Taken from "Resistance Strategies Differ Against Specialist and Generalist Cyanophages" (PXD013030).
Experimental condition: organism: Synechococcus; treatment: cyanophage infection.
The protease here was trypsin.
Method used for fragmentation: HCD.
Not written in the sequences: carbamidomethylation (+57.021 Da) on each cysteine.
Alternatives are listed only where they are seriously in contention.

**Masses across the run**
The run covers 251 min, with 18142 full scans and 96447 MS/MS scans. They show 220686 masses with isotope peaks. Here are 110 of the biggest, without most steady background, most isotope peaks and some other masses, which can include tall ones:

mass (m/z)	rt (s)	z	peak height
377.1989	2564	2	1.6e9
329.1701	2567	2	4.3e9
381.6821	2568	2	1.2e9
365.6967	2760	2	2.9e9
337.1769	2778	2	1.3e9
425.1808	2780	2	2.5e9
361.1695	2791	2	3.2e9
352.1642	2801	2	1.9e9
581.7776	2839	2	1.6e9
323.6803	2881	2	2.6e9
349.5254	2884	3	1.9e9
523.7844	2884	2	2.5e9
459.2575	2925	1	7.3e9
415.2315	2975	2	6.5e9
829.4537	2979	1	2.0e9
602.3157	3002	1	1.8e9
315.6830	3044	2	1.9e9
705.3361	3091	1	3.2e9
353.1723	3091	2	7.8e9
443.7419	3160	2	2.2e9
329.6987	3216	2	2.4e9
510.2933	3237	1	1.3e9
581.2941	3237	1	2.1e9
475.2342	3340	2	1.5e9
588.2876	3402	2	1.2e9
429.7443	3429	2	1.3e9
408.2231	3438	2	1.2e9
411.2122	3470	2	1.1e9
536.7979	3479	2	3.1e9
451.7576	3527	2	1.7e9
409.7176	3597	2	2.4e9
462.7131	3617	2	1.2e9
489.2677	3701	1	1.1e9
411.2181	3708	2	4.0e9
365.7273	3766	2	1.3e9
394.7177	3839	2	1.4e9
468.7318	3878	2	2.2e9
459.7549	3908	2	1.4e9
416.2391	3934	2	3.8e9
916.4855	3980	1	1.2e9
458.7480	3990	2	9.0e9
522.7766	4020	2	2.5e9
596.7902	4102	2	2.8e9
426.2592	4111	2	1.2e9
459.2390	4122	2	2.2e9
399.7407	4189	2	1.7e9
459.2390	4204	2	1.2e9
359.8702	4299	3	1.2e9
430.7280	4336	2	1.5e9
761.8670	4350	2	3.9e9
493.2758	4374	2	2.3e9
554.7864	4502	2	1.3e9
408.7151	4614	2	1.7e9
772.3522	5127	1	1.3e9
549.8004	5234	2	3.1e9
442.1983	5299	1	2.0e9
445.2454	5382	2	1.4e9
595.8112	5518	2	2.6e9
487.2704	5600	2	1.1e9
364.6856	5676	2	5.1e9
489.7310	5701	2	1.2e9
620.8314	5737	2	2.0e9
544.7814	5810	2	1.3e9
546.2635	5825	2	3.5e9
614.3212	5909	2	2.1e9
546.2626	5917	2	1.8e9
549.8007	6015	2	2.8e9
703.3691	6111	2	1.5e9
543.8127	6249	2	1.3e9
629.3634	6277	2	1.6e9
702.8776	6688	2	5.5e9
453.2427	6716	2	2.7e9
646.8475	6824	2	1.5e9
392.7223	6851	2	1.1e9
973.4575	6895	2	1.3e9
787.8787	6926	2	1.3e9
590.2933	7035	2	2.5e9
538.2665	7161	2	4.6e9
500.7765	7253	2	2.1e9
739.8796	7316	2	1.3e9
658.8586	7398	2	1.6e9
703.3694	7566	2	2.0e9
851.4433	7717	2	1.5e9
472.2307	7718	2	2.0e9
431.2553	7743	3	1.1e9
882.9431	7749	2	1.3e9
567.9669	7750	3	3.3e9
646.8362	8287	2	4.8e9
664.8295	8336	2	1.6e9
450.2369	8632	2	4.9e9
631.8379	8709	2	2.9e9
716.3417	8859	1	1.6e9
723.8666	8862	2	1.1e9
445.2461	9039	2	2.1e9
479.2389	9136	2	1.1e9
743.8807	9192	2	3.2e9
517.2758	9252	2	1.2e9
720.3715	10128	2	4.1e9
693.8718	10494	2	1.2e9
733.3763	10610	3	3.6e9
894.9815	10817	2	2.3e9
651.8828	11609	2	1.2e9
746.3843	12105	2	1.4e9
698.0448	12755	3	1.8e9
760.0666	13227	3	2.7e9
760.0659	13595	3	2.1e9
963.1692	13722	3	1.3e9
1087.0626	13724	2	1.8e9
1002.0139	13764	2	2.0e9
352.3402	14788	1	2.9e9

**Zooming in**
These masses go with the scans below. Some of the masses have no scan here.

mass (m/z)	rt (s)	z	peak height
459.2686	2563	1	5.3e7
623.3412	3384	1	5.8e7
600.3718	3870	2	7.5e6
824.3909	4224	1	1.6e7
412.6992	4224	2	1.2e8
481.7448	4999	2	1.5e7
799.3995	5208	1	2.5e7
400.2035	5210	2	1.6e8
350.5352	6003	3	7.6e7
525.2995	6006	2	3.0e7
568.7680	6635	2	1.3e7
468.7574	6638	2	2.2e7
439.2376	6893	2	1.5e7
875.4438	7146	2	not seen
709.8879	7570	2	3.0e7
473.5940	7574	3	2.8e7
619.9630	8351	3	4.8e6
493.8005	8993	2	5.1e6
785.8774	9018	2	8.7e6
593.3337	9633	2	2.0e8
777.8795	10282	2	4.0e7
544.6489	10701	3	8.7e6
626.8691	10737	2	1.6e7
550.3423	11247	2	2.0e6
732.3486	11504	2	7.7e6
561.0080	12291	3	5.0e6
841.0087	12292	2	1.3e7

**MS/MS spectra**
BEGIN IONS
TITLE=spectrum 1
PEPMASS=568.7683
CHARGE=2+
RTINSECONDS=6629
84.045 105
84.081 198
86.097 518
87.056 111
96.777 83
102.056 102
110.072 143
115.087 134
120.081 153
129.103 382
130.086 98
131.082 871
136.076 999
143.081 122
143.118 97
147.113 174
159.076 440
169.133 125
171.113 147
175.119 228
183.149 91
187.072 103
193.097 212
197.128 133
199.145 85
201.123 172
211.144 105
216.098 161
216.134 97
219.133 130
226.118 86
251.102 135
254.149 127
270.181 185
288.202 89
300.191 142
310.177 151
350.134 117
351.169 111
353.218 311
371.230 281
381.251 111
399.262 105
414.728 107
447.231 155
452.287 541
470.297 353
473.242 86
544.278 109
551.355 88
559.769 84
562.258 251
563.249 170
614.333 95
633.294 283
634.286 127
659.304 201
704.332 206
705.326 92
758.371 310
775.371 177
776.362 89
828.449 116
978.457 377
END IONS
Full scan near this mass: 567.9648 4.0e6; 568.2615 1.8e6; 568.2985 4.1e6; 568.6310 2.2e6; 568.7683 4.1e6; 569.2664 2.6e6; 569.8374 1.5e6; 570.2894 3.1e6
Proposed peptide: SAGYVDAYYK (high)
Ions assigned:
147.11	y1
310.18	y2
473.24	y3
544.28	y4
659.30	y5
758.37	y6
978.46	y8
159.08	b2
216.10	b3
129.10	y1-H2O
130.09	y1-NH3
131.08	a2
350.13	int. DAY
84.08	K-NH3 immonium
136.08	Y immonium

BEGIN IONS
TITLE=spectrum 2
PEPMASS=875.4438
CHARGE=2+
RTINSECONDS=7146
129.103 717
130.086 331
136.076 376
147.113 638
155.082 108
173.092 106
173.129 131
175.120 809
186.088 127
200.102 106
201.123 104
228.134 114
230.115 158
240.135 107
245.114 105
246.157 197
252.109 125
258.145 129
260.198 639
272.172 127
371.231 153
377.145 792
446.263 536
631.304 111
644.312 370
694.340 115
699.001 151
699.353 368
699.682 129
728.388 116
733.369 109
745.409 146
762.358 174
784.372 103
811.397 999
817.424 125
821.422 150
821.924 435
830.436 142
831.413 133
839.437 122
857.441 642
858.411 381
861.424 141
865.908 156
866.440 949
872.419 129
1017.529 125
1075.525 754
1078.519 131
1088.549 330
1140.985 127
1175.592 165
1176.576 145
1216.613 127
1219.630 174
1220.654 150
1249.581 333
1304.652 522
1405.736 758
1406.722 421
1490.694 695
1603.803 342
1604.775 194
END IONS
Proposed peptide: unidentified

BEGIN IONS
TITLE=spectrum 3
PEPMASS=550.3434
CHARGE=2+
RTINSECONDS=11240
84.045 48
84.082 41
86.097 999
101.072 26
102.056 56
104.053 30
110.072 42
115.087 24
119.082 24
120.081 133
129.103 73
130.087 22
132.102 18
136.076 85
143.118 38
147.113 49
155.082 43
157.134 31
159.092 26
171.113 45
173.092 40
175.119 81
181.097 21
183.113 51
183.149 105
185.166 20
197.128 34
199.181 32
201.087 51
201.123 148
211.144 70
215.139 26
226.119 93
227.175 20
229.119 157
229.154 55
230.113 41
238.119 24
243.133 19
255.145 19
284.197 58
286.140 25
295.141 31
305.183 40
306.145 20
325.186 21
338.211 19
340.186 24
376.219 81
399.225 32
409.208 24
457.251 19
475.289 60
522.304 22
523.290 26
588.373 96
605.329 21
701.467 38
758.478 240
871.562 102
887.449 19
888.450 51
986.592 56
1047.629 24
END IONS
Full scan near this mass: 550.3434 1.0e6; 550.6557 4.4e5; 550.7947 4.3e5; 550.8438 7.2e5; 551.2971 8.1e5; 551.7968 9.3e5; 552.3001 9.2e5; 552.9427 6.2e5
Proposed peptide: LDIGLLVAGTK (high)
Ions assigned:
147.11	y1
305.18	y3
376.22	y4
475.29	y5
588.37	y6
758.48	y8
871.56	y9
986.59	y10
229.12	b2
399.23	b4
129.10	y1-H2O
130.09	y1-NH3
201.12	a2
143.12	int. IG-CO
171.11	int. IG
199.18	int. LL-CO
227.18	int. LL
230.11	int. AGT
284.20	int. IGL
286.14	int. DIG
84.08	K-NH3 immonium
86.10	L/I immonium

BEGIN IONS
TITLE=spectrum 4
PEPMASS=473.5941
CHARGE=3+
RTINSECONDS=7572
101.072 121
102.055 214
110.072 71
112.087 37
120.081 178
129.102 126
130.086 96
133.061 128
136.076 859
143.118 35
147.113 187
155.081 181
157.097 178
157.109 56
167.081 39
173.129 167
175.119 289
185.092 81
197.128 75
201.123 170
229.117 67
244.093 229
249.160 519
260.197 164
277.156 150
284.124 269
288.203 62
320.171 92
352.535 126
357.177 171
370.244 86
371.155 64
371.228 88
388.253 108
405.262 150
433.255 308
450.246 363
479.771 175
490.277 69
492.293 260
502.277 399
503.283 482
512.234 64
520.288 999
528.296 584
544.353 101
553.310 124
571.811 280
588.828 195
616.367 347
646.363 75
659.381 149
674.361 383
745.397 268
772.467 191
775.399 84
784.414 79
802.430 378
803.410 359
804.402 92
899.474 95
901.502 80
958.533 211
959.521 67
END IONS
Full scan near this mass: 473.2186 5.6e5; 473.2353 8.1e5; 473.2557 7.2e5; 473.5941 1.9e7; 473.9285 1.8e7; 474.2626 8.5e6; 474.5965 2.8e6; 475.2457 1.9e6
Proposed peptide: RYLSPGELDQIK (high)
Ions assigned:
147.11	y1
260.20	y2
388.25	y3
503.28	y4
616.37	y5
802.43	y7
450.25	y8 2+
320.17	b2
433.26	b3
520.29	b4
674.36	b6
803.41	b7
129.10	y1-H2O
130.09	y1-NH3
370.24	y3-H2O
371.23	y3-NH3
784.41	y7-H2O
502.28	b4-H2O
405.26	a3
492.29	a4
646.36	a6
155.08	int. PG
157.10	int. SP-CO
167.08	int. SP-H2O
173.13	int. LS-CO
185.09	int. SP
201.12	int. LS
229.12	int. LD
244.09	int. DQ
249.16	int. YL-CO
277.16	int. YL
284.12	int. PGE
357.18	int. LDQ
371.16	int. SPGE
512.23	int. PGELD
101.07	Q immonium
102.06	E immonium
112.09	R-NH3 immonium
136.08	Y immonium

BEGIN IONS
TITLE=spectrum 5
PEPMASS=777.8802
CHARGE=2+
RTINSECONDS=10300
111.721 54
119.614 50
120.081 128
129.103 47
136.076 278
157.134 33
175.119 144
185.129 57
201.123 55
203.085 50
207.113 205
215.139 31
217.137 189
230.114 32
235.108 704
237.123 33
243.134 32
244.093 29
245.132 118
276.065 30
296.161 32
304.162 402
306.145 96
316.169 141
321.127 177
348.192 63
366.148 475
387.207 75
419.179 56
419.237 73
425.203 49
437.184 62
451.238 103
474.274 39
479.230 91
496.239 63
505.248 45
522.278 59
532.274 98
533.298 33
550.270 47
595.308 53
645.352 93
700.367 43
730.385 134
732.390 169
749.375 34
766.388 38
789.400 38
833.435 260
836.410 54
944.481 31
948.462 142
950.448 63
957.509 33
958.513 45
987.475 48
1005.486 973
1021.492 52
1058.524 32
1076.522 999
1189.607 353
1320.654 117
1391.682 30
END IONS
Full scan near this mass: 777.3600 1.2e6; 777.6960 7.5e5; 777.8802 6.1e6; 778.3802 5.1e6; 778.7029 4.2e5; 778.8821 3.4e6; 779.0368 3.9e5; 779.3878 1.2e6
Proposed peptide: YAMLAGDTSILDER (high)
Ions assigned:
175.12	y1
304.16	y2
532.27	y4
645.35	y5
732.39	y6
833.44	y7
948.46	y8
1005.49	y9
1076.52	y10
1189.61	y11
595.31	y11 2+
1320.65	y12
1391.68	y13
235.11	b2
366.15	b3
479.23	b4
550.27	b5
987.48	y9-H2O
207.11	a2
451.24	a4
522.28	a5
157.13	int. LA-CO
185.13	int. LA
201.12	int. SI
203.09	int. AM
217.14	int. ML-CO
244.09	int. AGD
245.13	int. ML
316.17	int. AML
387.21	int. AMLA
136.08	Y immonium

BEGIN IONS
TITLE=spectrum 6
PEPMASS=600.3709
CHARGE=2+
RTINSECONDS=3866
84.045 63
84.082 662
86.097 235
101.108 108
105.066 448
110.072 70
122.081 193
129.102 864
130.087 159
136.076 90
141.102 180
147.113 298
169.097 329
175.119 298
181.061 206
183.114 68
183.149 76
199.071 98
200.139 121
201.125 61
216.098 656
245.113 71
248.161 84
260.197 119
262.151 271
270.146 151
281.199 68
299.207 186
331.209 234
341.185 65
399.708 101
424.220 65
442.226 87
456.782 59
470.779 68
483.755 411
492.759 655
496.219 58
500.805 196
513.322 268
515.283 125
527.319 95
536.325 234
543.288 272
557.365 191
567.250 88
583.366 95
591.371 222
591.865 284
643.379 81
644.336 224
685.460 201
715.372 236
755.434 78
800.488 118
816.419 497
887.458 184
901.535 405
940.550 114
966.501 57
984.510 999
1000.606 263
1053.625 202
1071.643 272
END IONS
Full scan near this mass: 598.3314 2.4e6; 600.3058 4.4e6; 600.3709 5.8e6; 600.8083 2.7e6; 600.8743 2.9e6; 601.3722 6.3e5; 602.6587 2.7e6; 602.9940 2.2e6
Proposed peptide: KAVTDKPSIIK (low) / KAVTDKPSLIK (low)
Leucine and isoleucine cannot be told apart here.
Ions assigned for the leading candidate:
147.11	y1
260.20	y2
557.37	y5
685.46	y6
800.49	y7
901.54	y8
1000.61	y9
500.81	y9 2+
1071.64	y10
536.33	y10 2+
200.14	b2
299.21	b3
515.28	b5
643.38	b6
940.55	b9
470.78	b9 2+
1053.63	b10
527.32	b10 2+
129.10	y1-H2O
130.09	y1-NH3
183.11	b2-NH3
281.20	b3-H2O
101.11	a1
591.37	parent-H2O 2+
591.87	parent-NH3 2+
341.19	int. DKP
84.08	K-NH3 immonium
86.10	L/I immonium

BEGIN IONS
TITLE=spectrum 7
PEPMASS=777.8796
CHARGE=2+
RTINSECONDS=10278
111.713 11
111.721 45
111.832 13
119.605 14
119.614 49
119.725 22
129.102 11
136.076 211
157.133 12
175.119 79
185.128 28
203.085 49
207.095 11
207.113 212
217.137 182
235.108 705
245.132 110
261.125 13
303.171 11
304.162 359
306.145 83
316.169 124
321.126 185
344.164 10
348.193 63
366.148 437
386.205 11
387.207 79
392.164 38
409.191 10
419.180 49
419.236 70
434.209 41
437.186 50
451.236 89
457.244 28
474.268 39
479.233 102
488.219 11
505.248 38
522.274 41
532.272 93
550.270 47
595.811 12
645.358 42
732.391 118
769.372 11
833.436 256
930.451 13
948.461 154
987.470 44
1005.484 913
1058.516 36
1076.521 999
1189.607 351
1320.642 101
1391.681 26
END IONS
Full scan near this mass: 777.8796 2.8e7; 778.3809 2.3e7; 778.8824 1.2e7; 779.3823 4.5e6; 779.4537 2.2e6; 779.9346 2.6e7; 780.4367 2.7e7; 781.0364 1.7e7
The same precursor as scan 5 and at about the same time. Recurring here: scan 5's y6, y7, y8, y9, y10, y11, y12 and y13.
Proposed peptide: YAMLAGDTSILDER (high)
Ions assigned:
175.12	y1
304.16	y2
532.27	y4
645.36	y5
732.39	y6
833.44	y7
948.46	y8
1005.48	y9
1076.52	y10
1189.61	y11
1320.64	y12
1391.68	y13
235.11	b2
366.15	b3
479.23	b4
550.27	b5
930.45	y8-H2O
987.47	y9-H2O
1058.52	y10-H2O
207.11	a2
451.24	a4
522.27	a5
157.13	int. LA-CO
185.13	int. LA
203.09	int. AM
217.14	int. ML-CO
245.13	int. ML
316.17	int. AML
387.21	int. AMLA
136.08	Y immonium

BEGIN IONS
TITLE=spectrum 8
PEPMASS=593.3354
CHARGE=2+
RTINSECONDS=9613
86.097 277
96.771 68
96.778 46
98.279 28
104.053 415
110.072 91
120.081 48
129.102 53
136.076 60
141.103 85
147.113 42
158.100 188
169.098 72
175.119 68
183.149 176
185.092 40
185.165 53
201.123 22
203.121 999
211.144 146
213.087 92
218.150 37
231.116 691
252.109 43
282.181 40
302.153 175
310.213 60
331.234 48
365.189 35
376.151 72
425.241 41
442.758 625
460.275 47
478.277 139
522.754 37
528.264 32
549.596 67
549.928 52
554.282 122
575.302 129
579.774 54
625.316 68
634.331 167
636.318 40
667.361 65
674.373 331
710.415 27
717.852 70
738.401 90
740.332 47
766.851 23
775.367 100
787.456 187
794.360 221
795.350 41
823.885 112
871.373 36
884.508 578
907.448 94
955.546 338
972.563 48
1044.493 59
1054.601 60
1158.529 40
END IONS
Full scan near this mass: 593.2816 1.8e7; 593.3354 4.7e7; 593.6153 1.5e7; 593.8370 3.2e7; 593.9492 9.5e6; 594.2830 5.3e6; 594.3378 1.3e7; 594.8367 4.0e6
Proposed peptide: MVAPIVDEIAK (high)
Ions assigned:
147.11	y1
218.15	y2
331.23	y3
460.28	y4
575.30	y5
674.37	y6
787.46	y7
884.51	y8
442.76	y8 2+
955.55	y9
478.28	y9 2+
231.12	b2
302.15	b3
129.10	y1-H2O
201.12	y2-NH3
203.12	a2
141.10	int. AP-CO
169.10	int. AP
183.15	int. PI-CO
211.14	int. PI
282.18	int. API
310.21	int. PIV
425.24	int. PIVD
554.28	int. PIVDE
86.10	L/I immonium
104.05	M immonium
Likely co-fragmented peptide: MPDYINHICPQFSR [z=3] - y1 175.12, y5 634.33, y6 794.36, b7 871.37, y7 907.45

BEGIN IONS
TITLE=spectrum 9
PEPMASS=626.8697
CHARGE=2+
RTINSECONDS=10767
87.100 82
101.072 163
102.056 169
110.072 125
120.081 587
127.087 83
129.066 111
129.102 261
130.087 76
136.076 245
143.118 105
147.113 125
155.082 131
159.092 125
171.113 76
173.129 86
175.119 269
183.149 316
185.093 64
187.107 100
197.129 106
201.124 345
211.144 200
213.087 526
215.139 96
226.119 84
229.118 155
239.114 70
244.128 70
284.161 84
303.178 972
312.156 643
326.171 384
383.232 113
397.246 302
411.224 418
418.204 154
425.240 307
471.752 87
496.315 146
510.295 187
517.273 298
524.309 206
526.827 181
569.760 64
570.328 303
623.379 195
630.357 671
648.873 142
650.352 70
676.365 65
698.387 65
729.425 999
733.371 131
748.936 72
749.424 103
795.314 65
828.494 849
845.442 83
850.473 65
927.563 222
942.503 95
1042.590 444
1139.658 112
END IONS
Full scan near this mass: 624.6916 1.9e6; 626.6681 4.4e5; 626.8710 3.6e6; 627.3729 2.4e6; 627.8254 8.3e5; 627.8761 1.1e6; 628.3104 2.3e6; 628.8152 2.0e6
Proposed peptide: LPDVVVLVDQR (high)
Ions assigned:
175.12	y1
303.18	y2
418.20	y3
517.27	y4
630.36	y5
729.43	y6
828.49	y7
927.56	y8
1042.59	y9
570.33	y10 2+
211.14	b2
326.17	b3
425.24	b4
524.31	b5
623.38	b6
183.15	a2
397.25	a4
496.32	a5
185.09	int. PD-CO
213.09	int. PD
312.16	int. PDV
411.22	int. PDVV
510.30	int. PDVVV
101.07	Q immonium

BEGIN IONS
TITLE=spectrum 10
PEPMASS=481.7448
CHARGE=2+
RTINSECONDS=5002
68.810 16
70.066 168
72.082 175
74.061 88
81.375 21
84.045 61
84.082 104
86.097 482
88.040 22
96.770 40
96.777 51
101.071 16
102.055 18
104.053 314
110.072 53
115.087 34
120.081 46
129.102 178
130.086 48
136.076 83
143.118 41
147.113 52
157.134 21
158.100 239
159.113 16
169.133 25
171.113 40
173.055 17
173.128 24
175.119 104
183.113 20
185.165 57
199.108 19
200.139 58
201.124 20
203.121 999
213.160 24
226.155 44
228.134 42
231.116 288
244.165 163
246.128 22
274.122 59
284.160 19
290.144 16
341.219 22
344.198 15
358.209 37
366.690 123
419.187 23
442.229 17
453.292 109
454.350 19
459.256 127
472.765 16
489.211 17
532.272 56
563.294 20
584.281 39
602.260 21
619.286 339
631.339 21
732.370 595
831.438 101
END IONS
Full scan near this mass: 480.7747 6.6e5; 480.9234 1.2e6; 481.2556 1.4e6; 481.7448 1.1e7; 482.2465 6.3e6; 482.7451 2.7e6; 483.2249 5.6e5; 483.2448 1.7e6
Proposed peptide: MVICTNPK (high)
Ions assigned:
147.11	y1
244.17	y2
358.21	y3
459.26	y4
619.29	y5
732.37	y6
366.69	y6 2+
831.44	y7
231.12	b2
344.20	b3
129.10	y1-H2O
130.09	y1-NH3
226.16	y2-H2O
442.23	y4-NH3
602.26	y5-NH3
203.12	a2
185.17	int. VI-CO
213.16	int. VI
246.13	int. IC-CO
274.12	int. IC
489.21	int. ICTN
70.07	P immonium
72.08	V immonium
74.06	T immonium
84.08	K-NH3 immonium
86.10	L/I immonium
104.05	M immonium

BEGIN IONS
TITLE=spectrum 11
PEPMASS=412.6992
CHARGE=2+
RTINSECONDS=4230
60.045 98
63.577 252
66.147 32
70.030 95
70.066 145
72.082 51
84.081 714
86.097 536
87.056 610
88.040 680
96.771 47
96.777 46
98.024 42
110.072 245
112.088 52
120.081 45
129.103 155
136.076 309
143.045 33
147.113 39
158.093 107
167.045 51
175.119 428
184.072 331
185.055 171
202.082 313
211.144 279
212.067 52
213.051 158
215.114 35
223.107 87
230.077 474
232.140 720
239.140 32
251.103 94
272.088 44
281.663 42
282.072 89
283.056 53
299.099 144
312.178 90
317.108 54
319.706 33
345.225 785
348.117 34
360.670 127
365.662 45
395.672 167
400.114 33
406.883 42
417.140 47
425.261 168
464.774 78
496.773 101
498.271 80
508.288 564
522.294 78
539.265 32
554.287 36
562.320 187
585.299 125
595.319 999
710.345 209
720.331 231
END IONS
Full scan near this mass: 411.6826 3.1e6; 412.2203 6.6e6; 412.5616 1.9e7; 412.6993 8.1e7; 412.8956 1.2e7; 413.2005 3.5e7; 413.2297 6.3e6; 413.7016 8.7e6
Proposed peptide: NDSYLGR (high)
Ions assigned:
175.12	y1
232.14	y2
345.23	y3
508.29	y4
595.32	y5
710.35	y6
230.08	b2
317.11	b3
158.09	y1-NH3
215.11	y2-NH3
212.07	b2-H2O
213.05	b2-NH3
299.10	b3-H2O
87.06	a1
202.08	a2
223.11	int. SY-CO
251.10	int. SY
60.05	S immonium
86.10	L/I immonium
88.04	D immonium
112.09	R-NH3 immonium
136.08	Y immonium

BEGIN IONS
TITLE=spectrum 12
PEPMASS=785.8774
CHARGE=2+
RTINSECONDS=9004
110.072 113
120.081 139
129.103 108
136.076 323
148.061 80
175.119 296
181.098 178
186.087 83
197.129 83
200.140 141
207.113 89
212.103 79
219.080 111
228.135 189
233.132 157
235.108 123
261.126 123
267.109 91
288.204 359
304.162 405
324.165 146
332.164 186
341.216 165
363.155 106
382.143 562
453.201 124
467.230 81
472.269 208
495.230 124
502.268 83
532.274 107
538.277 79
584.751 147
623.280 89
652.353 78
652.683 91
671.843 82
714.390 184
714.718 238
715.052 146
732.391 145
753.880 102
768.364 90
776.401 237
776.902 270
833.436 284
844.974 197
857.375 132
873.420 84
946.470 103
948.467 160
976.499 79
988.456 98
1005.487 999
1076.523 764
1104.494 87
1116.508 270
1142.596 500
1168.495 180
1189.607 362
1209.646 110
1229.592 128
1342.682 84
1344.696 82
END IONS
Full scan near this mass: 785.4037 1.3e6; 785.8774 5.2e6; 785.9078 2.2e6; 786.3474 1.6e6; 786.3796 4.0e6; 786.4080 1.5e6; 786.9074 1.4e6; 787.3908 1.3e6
Against scan 5, this peptide measures about 15.99 Da heavier. Shared peaks include scan 5's y2, y4, y6, y7, y8, y9, y10 and y11. Moved by the same mass: that scan's b3 to 382.14, b4 to 495.23.
Proposed peptide: YAM(+15.99)LAGDTSILDER (high)
Ions assigned:
175.12	y1
304.16	y2
532.27	y4
732.39	y6
833.44	y7
948.47	y8
1005.49	y9
1076.52	y10
1189.61	y11
235.11	b2
382.14	b3
495.23	b4
988.46	y9-NH3
502.27	b5-CH4SO
207.11	a2
467.23	a4
753.88	parent-CH4SO 2+
219.08	int. AM(+15.99)
233.13	int. M(+15.99)L-CO
261.13	int. M(+15.99)L
332.16	int. AM(+15.99)L
136.08	Y immonium

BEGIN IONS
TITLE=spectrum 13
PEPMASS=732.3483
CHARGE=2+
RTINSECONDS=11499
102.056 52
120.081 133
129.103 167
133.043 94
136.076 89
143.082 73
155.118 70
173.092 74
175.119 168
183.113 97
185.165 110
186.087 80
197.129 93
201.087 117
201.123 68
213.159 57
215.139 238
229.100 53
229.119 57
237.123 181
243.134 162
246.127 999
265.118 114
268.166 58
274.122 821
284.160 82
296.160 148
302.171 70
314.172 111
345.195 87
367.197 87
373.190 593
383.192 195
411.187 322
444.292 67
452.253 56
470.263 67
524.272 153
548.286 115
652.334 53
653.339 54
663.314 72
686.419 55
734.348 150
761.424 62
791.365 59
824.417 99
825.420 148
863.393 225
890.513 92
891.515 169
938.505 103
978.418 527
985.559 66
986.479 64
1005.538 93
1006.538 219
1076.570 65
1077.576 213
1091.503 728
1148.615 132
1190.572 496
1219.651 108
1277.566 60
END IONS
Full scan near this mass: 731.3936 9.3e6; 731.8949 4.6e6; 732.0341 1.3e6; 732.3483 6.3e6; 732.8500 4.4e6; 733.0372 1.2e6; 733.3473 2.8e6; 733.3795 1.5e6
Proposed peptide: CLVLDEADEMLR (high)
Ions assigned:
175.12	y1
548.29	y4
663.31	y5
734.35	y6
863.39	y7
978.42	y8
1091.50	y9
1190.57	y10
652.33	y11 2+
274.12	b2
373.19	b3
133.04	a1
246.13	a2
345.20	a3
173.09	int. EA-CO
185.17	int. LV-CO
201.09	int. EA
201.12	int. LD-CO
213.16	int. LV
229.12	int. LD
102.06	E immonium

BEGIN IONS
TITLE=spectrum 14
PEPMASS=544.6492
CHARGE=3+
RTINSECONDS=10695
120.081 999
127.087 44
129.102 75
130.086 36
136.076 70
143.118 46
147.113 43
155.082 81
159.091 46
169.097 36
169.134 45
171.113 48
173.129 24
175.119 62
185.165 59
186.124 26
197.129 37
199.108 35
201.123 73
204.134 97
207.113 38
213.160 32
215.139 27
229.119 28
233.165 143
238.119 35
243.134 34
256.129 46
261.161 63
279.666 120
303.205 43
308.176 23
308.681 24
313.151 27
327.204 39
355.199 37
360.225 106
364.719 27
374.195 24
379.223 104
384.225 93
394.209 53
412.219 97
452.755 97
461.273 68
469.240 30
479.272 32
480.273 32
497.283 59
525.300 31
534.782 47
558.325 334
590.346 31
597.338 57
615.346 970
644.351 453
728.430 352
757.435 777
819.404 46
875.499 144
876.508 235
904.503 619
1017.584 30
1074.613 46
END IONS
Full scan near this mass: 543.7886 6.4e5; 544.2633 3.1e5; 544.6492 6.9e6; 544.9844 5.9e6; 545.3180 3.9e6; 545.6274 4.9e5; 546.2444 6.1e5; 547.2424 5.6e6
Proposed peptide: RPVGSFLFLGPTGVGK (high)
Ions assigned:
147.11	y1
204.13	y2
303.21	y3
360.23	y4
461.27	y5
558.33	y6
279.67	y6 2+
615.35	y7
308.18	y7 2+
728.43	y8
364.72	y8 2+
875.50	y9
497.28	b5
644.35	b6
757.44	b7
379.22	b7 2+
904.50	b8
452.76	b8 2+
1017.58	b9
1074.61	b10
129.10	y1-H2O
130.09	y1-NH3
186.12	y2-H2O
597.34	y7-H2O
479.27	b5-H2O
876.51	a8
127.09	int. GP-CO
143.12	int. LG-CO
155.08	int. GP
169.13	int. PV-CO
171.11	int. LG
197.13	int. PV
199.11	int. PT
233.17	int. FL-CO
238.12	int. GPT-H2O
256.13	int. GPT
261.16	int. FL
313.15	int. GPTG
355.20	int. PTGV
412.22	int. PTGVG
120.08	F immonium

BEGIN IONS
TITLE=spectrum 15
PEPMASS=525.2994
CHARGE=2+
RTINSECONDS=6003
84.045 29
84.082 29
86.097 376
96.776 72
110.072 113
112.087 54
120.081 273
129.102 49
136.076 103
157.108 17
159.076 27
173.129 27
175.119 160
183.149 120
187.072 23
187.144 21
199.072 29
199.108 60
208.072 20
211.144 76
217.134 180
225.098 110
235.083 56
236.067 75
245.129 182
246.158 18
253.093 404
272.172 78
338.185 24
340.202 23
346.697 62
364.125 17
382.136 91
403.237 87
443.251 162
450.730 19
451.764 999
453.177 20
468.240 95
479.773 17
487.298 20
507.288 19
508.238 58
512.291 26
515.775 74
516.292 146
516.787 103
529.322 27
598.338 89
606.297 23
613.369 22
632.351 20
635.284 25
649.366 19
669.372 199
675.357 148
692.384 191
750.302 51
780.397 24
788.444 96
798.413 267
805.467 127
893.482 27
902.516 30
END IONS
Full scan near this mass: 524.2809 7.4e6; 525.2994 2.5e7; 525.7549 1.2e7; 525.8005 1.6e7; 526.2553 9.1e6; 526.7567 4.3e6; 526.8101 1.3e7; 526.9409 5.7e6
Proposed peptide: FPIYTRPR (high)
Ions assigned:
175.12	y1
272.17	y2
529.32	y4
692.38	y5
346.70	y5 2+
805.47	y6
403.24	y6 2+
902.52	y7
451.76	y7 2+
245.13	b2
157.11	y1-H2O
512.29	y4-NH3
675.36	y5-NH3
338.19	y5-NH3 2+
788.44	y6-NH3
443.25	y7-NH3 2+
340.20	b3-H2O
217.13	a2
516.29	parent-H2O 2+
516.79	parent-NH3 2+
183.15	int. PI-CO
211.14	int. PI
86.10	L/I immonium
112.09	R-NH3 immonium
120.08	F immonium
136.08	Y immonium

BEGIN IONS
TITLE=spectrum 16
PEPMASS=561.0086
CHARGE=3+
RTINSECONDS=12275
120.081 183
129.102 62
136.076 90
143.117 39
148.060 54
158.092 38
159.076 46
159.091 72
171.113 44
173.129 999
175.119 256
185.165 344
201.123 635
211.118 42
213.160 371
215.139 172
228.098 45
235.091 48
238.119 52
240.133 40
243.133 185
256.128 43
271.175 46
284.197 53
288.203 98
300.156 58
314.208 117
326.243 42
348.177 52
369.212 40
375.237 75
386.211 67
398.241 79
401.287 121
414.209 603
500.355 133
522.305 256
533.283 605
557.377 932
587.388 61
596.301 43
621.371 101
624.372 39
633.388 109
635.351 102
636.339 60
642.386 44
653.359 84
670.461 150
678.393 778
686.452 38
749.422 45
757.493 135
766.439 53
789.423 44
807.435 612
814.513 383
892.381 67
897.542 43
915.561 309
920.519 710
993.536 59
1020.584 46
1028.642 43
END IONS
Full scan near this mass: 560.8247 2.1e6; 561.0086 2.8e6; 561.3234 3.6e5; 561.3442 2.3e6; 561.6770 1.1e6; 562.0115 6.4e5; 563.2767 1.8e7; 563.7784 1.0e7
Proposed peptide: IVANPGTITGSIGVILR (high)
Ions assigned:
175.12	y1
288.20	y2
401.29	y3
500.36	y4
557.38	y5
670.46	y6
757.49	y7
814.51	y8
915.56	y9
1028.64	y10
642.39	y13 2+
213.16	b2
284.20	b3
398.24	b4
653.36	b7
766.44	b8
158.09	y1-NH3
271.18	y2-NH3
633.39	y13-H2O 2+
635.35	b7-H2O
636.34	b7-NH3
749.42	b8-NH3
993.54	b11-H2O
185.17	a2
238.12	int. PGT-H2O
256.13	int. PGT
326.24	int. VIL
369.21	int. PGTI

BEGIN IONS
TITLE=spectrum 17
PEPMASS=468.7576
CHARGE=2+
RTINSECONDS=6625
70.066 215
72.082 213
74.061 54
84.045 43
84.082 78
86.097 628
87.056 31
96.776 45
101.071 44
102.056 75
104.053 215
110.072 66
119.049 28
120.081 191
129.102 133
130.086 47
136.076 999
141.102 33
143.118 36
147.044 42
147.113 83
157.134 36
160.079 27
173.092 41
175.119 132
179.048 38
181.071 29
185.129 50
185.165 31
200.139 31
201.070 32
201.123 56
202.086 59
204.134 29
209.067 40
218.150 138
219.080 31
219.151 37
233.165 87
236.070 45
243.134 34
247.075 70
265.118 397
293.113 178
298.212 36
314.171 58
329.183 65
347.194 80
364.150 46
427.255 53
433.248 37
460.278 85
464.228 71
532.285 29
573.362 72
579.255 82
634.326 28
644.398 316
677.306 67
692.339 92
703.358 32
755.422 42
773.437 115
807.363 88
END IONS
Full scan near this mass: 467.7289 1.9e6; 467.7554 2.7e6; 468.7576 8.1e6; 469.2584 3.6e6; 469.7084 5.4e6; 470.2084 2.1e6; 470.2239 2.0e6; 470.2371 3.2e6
Proposed peptide: YEALLEAK (high)
Ions assigned:
147.11	y1
218.15	y2
347.19	y3
460.28	y4
573.36	y5
644.40	y6
773.44	y7
293.11	b2
364.15	b3
129.10	y1-H2O
130.09	y1-NH3
200.14	y2-H2O
201.12	y2-NH3
329.18	y3-H2O
755.42	y7-H2O
265.12	a2
157.13	int. AL-CO
185.13	int. AL
243.13	int. LE
298.21	int. ALL
314.17	int. EAL
427.26	int. EALL
84.05	E-H2O immonium
84.08	K-NH3 immonium
86.10	L/I immonium
102.06	E immonium
136.08	Y immonium
219.15	y2 isotope

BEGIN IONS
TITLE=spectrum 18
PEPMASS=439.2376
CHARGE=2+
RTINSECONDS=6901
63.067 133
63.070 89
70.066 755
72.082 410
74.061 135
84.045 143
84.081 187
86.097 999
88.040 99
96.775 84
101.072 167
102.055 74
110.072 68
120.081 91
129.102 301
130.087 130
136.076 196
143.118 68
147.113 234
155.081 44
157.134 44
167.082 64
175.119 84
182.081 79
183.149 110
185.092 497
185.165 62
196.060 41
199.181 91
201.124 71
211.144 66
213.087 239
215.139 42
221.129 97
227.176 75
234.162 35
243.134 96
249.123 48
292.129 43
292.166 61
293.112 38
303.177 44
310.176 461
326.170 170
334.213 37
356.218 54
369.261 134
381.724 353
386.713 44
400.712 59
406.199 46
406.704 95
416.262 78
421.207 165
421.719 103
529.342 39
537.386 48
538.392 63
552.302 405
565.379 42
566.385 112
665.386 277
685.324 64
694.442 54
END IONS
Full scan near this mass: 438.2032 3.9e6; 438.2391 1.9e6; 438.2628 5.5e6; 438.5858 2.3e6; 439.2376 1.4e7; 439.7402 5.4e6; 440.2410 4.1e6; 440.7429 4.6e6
Proposed peptide: DPLIEYK (low) / DPLLEYK (very low)
Leucine and isoleucine cannot be told apart here.
Ions assigned for the leading candidate:
147.11	y1
310.18	y2
552.30	y4
665.39	y5
381.72	y6 2+
213.09	b2
326.17	b3
129.10	y1-H2O
130.09	y1-NH3
292.17	y2-H2O
421.21	y3-H2O
88.04	a1
185.09	a2
183.15	int. PL-CO
199.18	int. LI-CO
211.14	int. PL
215.14	int. IE-CO
227.18	int. LI
243.13	int. IE
293.11	int. EY
356.22	int. LIE
406.20	int. IEY
70.07	P immonium
84.05	E-H2O immonium
84.08	K-NH3 immonium
86.10	L/I immonium
102.06	E immonium
136.08	Y immonium

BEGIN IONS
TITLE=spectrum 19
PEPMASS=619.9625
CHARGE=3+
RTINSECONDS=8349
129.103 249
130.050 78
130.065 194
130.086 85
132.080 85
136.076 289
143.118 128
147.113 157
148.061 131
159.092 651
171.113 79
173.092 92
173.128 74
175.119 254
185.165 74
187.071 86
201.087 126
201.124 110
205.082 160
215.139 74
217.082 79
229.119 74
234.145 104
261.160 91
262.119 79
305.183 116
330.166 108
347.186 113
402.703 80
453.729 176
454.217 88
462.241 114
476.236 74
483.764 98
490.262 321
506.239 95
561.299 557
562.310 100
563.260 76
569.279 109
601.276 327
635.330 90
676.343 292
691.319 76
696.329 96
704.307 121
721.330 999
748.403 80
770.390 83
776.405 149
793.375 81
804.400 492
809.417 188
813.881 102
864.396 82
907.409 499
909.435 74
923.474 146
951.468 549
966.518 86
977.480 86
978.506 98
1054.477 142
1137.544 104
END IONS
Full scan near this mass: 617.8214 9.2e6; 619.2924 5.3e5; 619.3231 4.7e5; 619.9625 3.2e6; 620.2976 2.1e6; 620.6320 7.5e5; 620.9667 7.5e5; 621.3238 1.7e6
Proposed peptide: LDRYQQFWCAGQASK (high)
Ions assigned:
147.11	y1
234.15	y2
305.18	y3
490.26	y5
561.30	y6
721.33	y7
907.41	y8
1054.48	y9
229.12	b2
676.34	b5
804.40	b6
402.70	b6 2+
951.47	b7
476.24	b7 2+
1137.54	b8
569.28	b8 2+
129.10	y1-H2O
130.09	y1-NH3
704.31	y7-NH3
201.12	a2
776.41	a6
923.47	a7
563.26	int. DRYQ
136.08	Y immonium
159.09	W immonium

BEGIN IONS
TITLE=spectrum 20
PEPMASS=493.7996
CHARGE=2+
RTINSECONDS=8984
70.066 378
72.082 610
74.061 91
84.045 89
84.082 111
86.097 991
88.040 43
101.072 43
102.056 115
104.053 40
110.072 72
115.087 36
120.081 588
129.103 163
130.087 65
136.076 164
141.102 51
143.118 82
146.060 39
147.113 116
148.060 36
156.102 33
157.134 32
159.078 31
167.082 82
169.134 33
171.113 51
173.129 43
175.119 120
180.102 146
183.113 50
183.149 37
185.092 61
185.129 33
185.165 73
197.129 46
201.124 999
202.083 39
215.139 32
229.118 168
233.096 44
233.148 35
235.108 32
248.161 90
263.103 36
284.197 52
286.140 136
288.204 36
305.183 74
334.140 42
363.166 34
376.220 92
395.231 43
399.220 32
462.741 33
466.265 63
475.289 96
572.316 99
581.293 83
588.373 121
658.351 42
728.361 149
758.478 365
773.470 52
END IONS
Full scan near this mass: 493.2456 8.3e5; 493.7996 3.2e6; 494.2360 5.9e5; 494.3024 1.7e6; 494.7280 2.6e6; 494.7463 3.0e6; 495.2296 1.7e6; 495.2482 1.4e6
Compared with scan 3, this peptide measures about 113.09 Da lighter. Shared peaks include scan 3's y1, y3, y4, y5, y6 and y8. Moved by the same mass: scan 3's b4 to 286.14 (b3 here).
Proposed peptide: DIGLLVAGTK (high)
Ions assigned:
147.11	y1
248.16	y2
305.18	y3
376.22	y4
475.29	y5
588.37	y6
758.48	y8
229.12	b2
286.14	b3
399.22	b4
129.10	y1-H2O
130.09	y1-NH3
88.04	a1
201.12	a2
143.12	int. IG-CO
159.08	int. GT
171.11	int. IG
284.20	int. IGL
72.08	V immonium
74.06	T immonium
84.08	K-NH3 immonium
86.10	L/I immonium

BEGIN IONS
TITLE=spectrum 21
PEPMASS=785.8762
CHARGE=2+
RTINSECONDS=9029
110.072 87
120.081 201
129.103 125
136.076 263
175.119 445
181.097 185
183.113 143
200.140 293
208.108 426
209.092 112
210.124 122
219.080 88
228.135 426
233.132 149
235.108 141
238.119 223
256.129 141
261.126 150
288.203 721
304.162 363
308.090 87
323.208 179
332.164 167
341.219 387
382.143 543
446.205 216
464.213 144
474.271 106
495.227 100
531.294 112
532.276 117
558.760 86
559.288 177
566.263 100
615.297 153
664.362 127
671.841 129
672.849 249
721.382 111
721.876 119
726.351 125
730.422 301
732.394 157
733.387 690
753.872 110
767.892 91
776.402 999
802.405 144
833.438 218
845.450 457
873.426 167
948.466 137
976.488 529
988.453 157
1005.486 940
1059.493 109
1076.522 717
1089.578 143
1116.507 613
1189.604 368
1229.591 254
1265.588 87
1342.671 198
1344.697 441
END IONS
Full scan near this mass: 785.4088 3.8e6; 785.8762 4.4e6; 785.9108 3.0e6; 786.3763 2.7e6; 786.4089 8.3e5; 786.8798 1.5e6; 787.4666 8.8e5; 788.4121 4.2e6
The same precursor as scan 12 and at about the same time. The peaks in common include scan 12's y2, y4, y6, y7, y8, y9, y10 and y11.
Proposed peptide: YAM(+15.99)LAGDTSILDER (high)
Ions assigned:
175.12	y1
304.16	y2
532.28	y4
732.39	y6
833.44	y7
948.47	y8
1005.49	y9
1076.52	y10
1189.60	y11
235.11	b2
382.14	b3
495.23	b4
566.26	b5
988.45	y9-NH3
1059.49	y10-NH3
559.29	b6-CH4SO
753.87	parent-CH4SO 2+
332.16	int. AM(+15.99)L
136.08	Y immonium

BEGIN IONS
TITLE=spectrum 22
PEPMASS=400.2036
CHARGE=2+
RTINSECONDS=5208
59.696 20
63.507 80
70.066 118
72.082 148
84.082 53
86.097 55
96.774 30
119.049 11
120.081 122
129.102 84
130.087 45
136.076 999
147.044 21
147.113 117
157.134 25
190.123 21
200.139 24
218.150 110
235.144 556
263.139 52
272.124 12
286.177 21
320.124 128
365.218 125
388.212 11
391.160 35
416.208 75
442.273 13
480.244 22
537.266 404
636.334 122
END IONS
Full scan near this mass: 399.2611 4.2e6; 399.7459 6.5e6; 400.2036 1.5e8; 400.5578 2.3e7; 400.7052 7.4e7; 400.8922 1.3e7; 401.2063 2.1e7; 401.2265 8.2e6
Proposed peptide: YVGDFAK (high)
Ions assigned:
147.11	y1
218.15	y2
365.22	y3
480.24	y4
537.27	y5
636.33	y6
263.14	b2
129.10	y1-H2O
130.09	y1-NH3
200.14	y2-H2O
235.14	a2
272.12	int. VGD
320.12	int. GDF
391.16	int. GDFA
72.08	V immonium
84.08	K-NH3 immonium
120.08	F immonium
136.08	Y immonium

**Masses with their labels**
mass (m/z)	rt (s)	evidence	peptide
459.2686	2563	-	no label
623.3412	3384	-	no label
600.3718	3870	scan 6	KAVTDKPSIIK (I or L uncertain)
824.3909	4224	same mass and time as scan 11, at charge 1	NDSYLGR
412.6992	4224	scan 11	NDSYLGR
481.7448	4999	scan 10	MVICTNPK
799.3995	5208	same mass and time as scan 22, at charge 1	YVGDFAK
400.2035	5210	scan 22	YVGDFAK
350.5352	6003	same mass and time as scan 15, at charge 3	FPIYTRPR
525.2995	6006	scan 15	FPIYTRPR
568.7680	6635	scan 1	SAGYVDAYYK
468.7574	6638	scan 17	YEALLEAK
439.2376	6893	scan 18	DPLIEYK (I or L uncertain)
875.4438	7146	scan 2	no label
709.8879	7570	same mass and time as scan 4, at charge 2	RYLSPGELDQIK
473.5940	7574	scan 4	RYLSPGELDQIK
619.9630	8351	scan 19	LDRYQQFWCAGQASK
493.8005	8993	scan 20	DIGLLVAGTK
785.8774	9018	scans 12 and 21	YAM(+15.99)LAGDTSILDER
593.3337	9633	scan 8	MVAPIVDEIAK
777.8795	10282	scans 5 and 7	YAMLAGDTSILDER
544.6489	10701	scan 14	RPVGSFLFLGPTGVGK
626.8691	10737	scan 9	LPDVVVLVDQR
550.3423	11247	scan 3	LDIGLLVAGTK
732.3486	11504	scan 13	CLVLDEADEMLR
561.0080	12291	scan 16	IVANPGTITGSIGVILR
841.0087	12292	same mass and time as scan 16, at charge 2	IVANPGTITGSIGVILR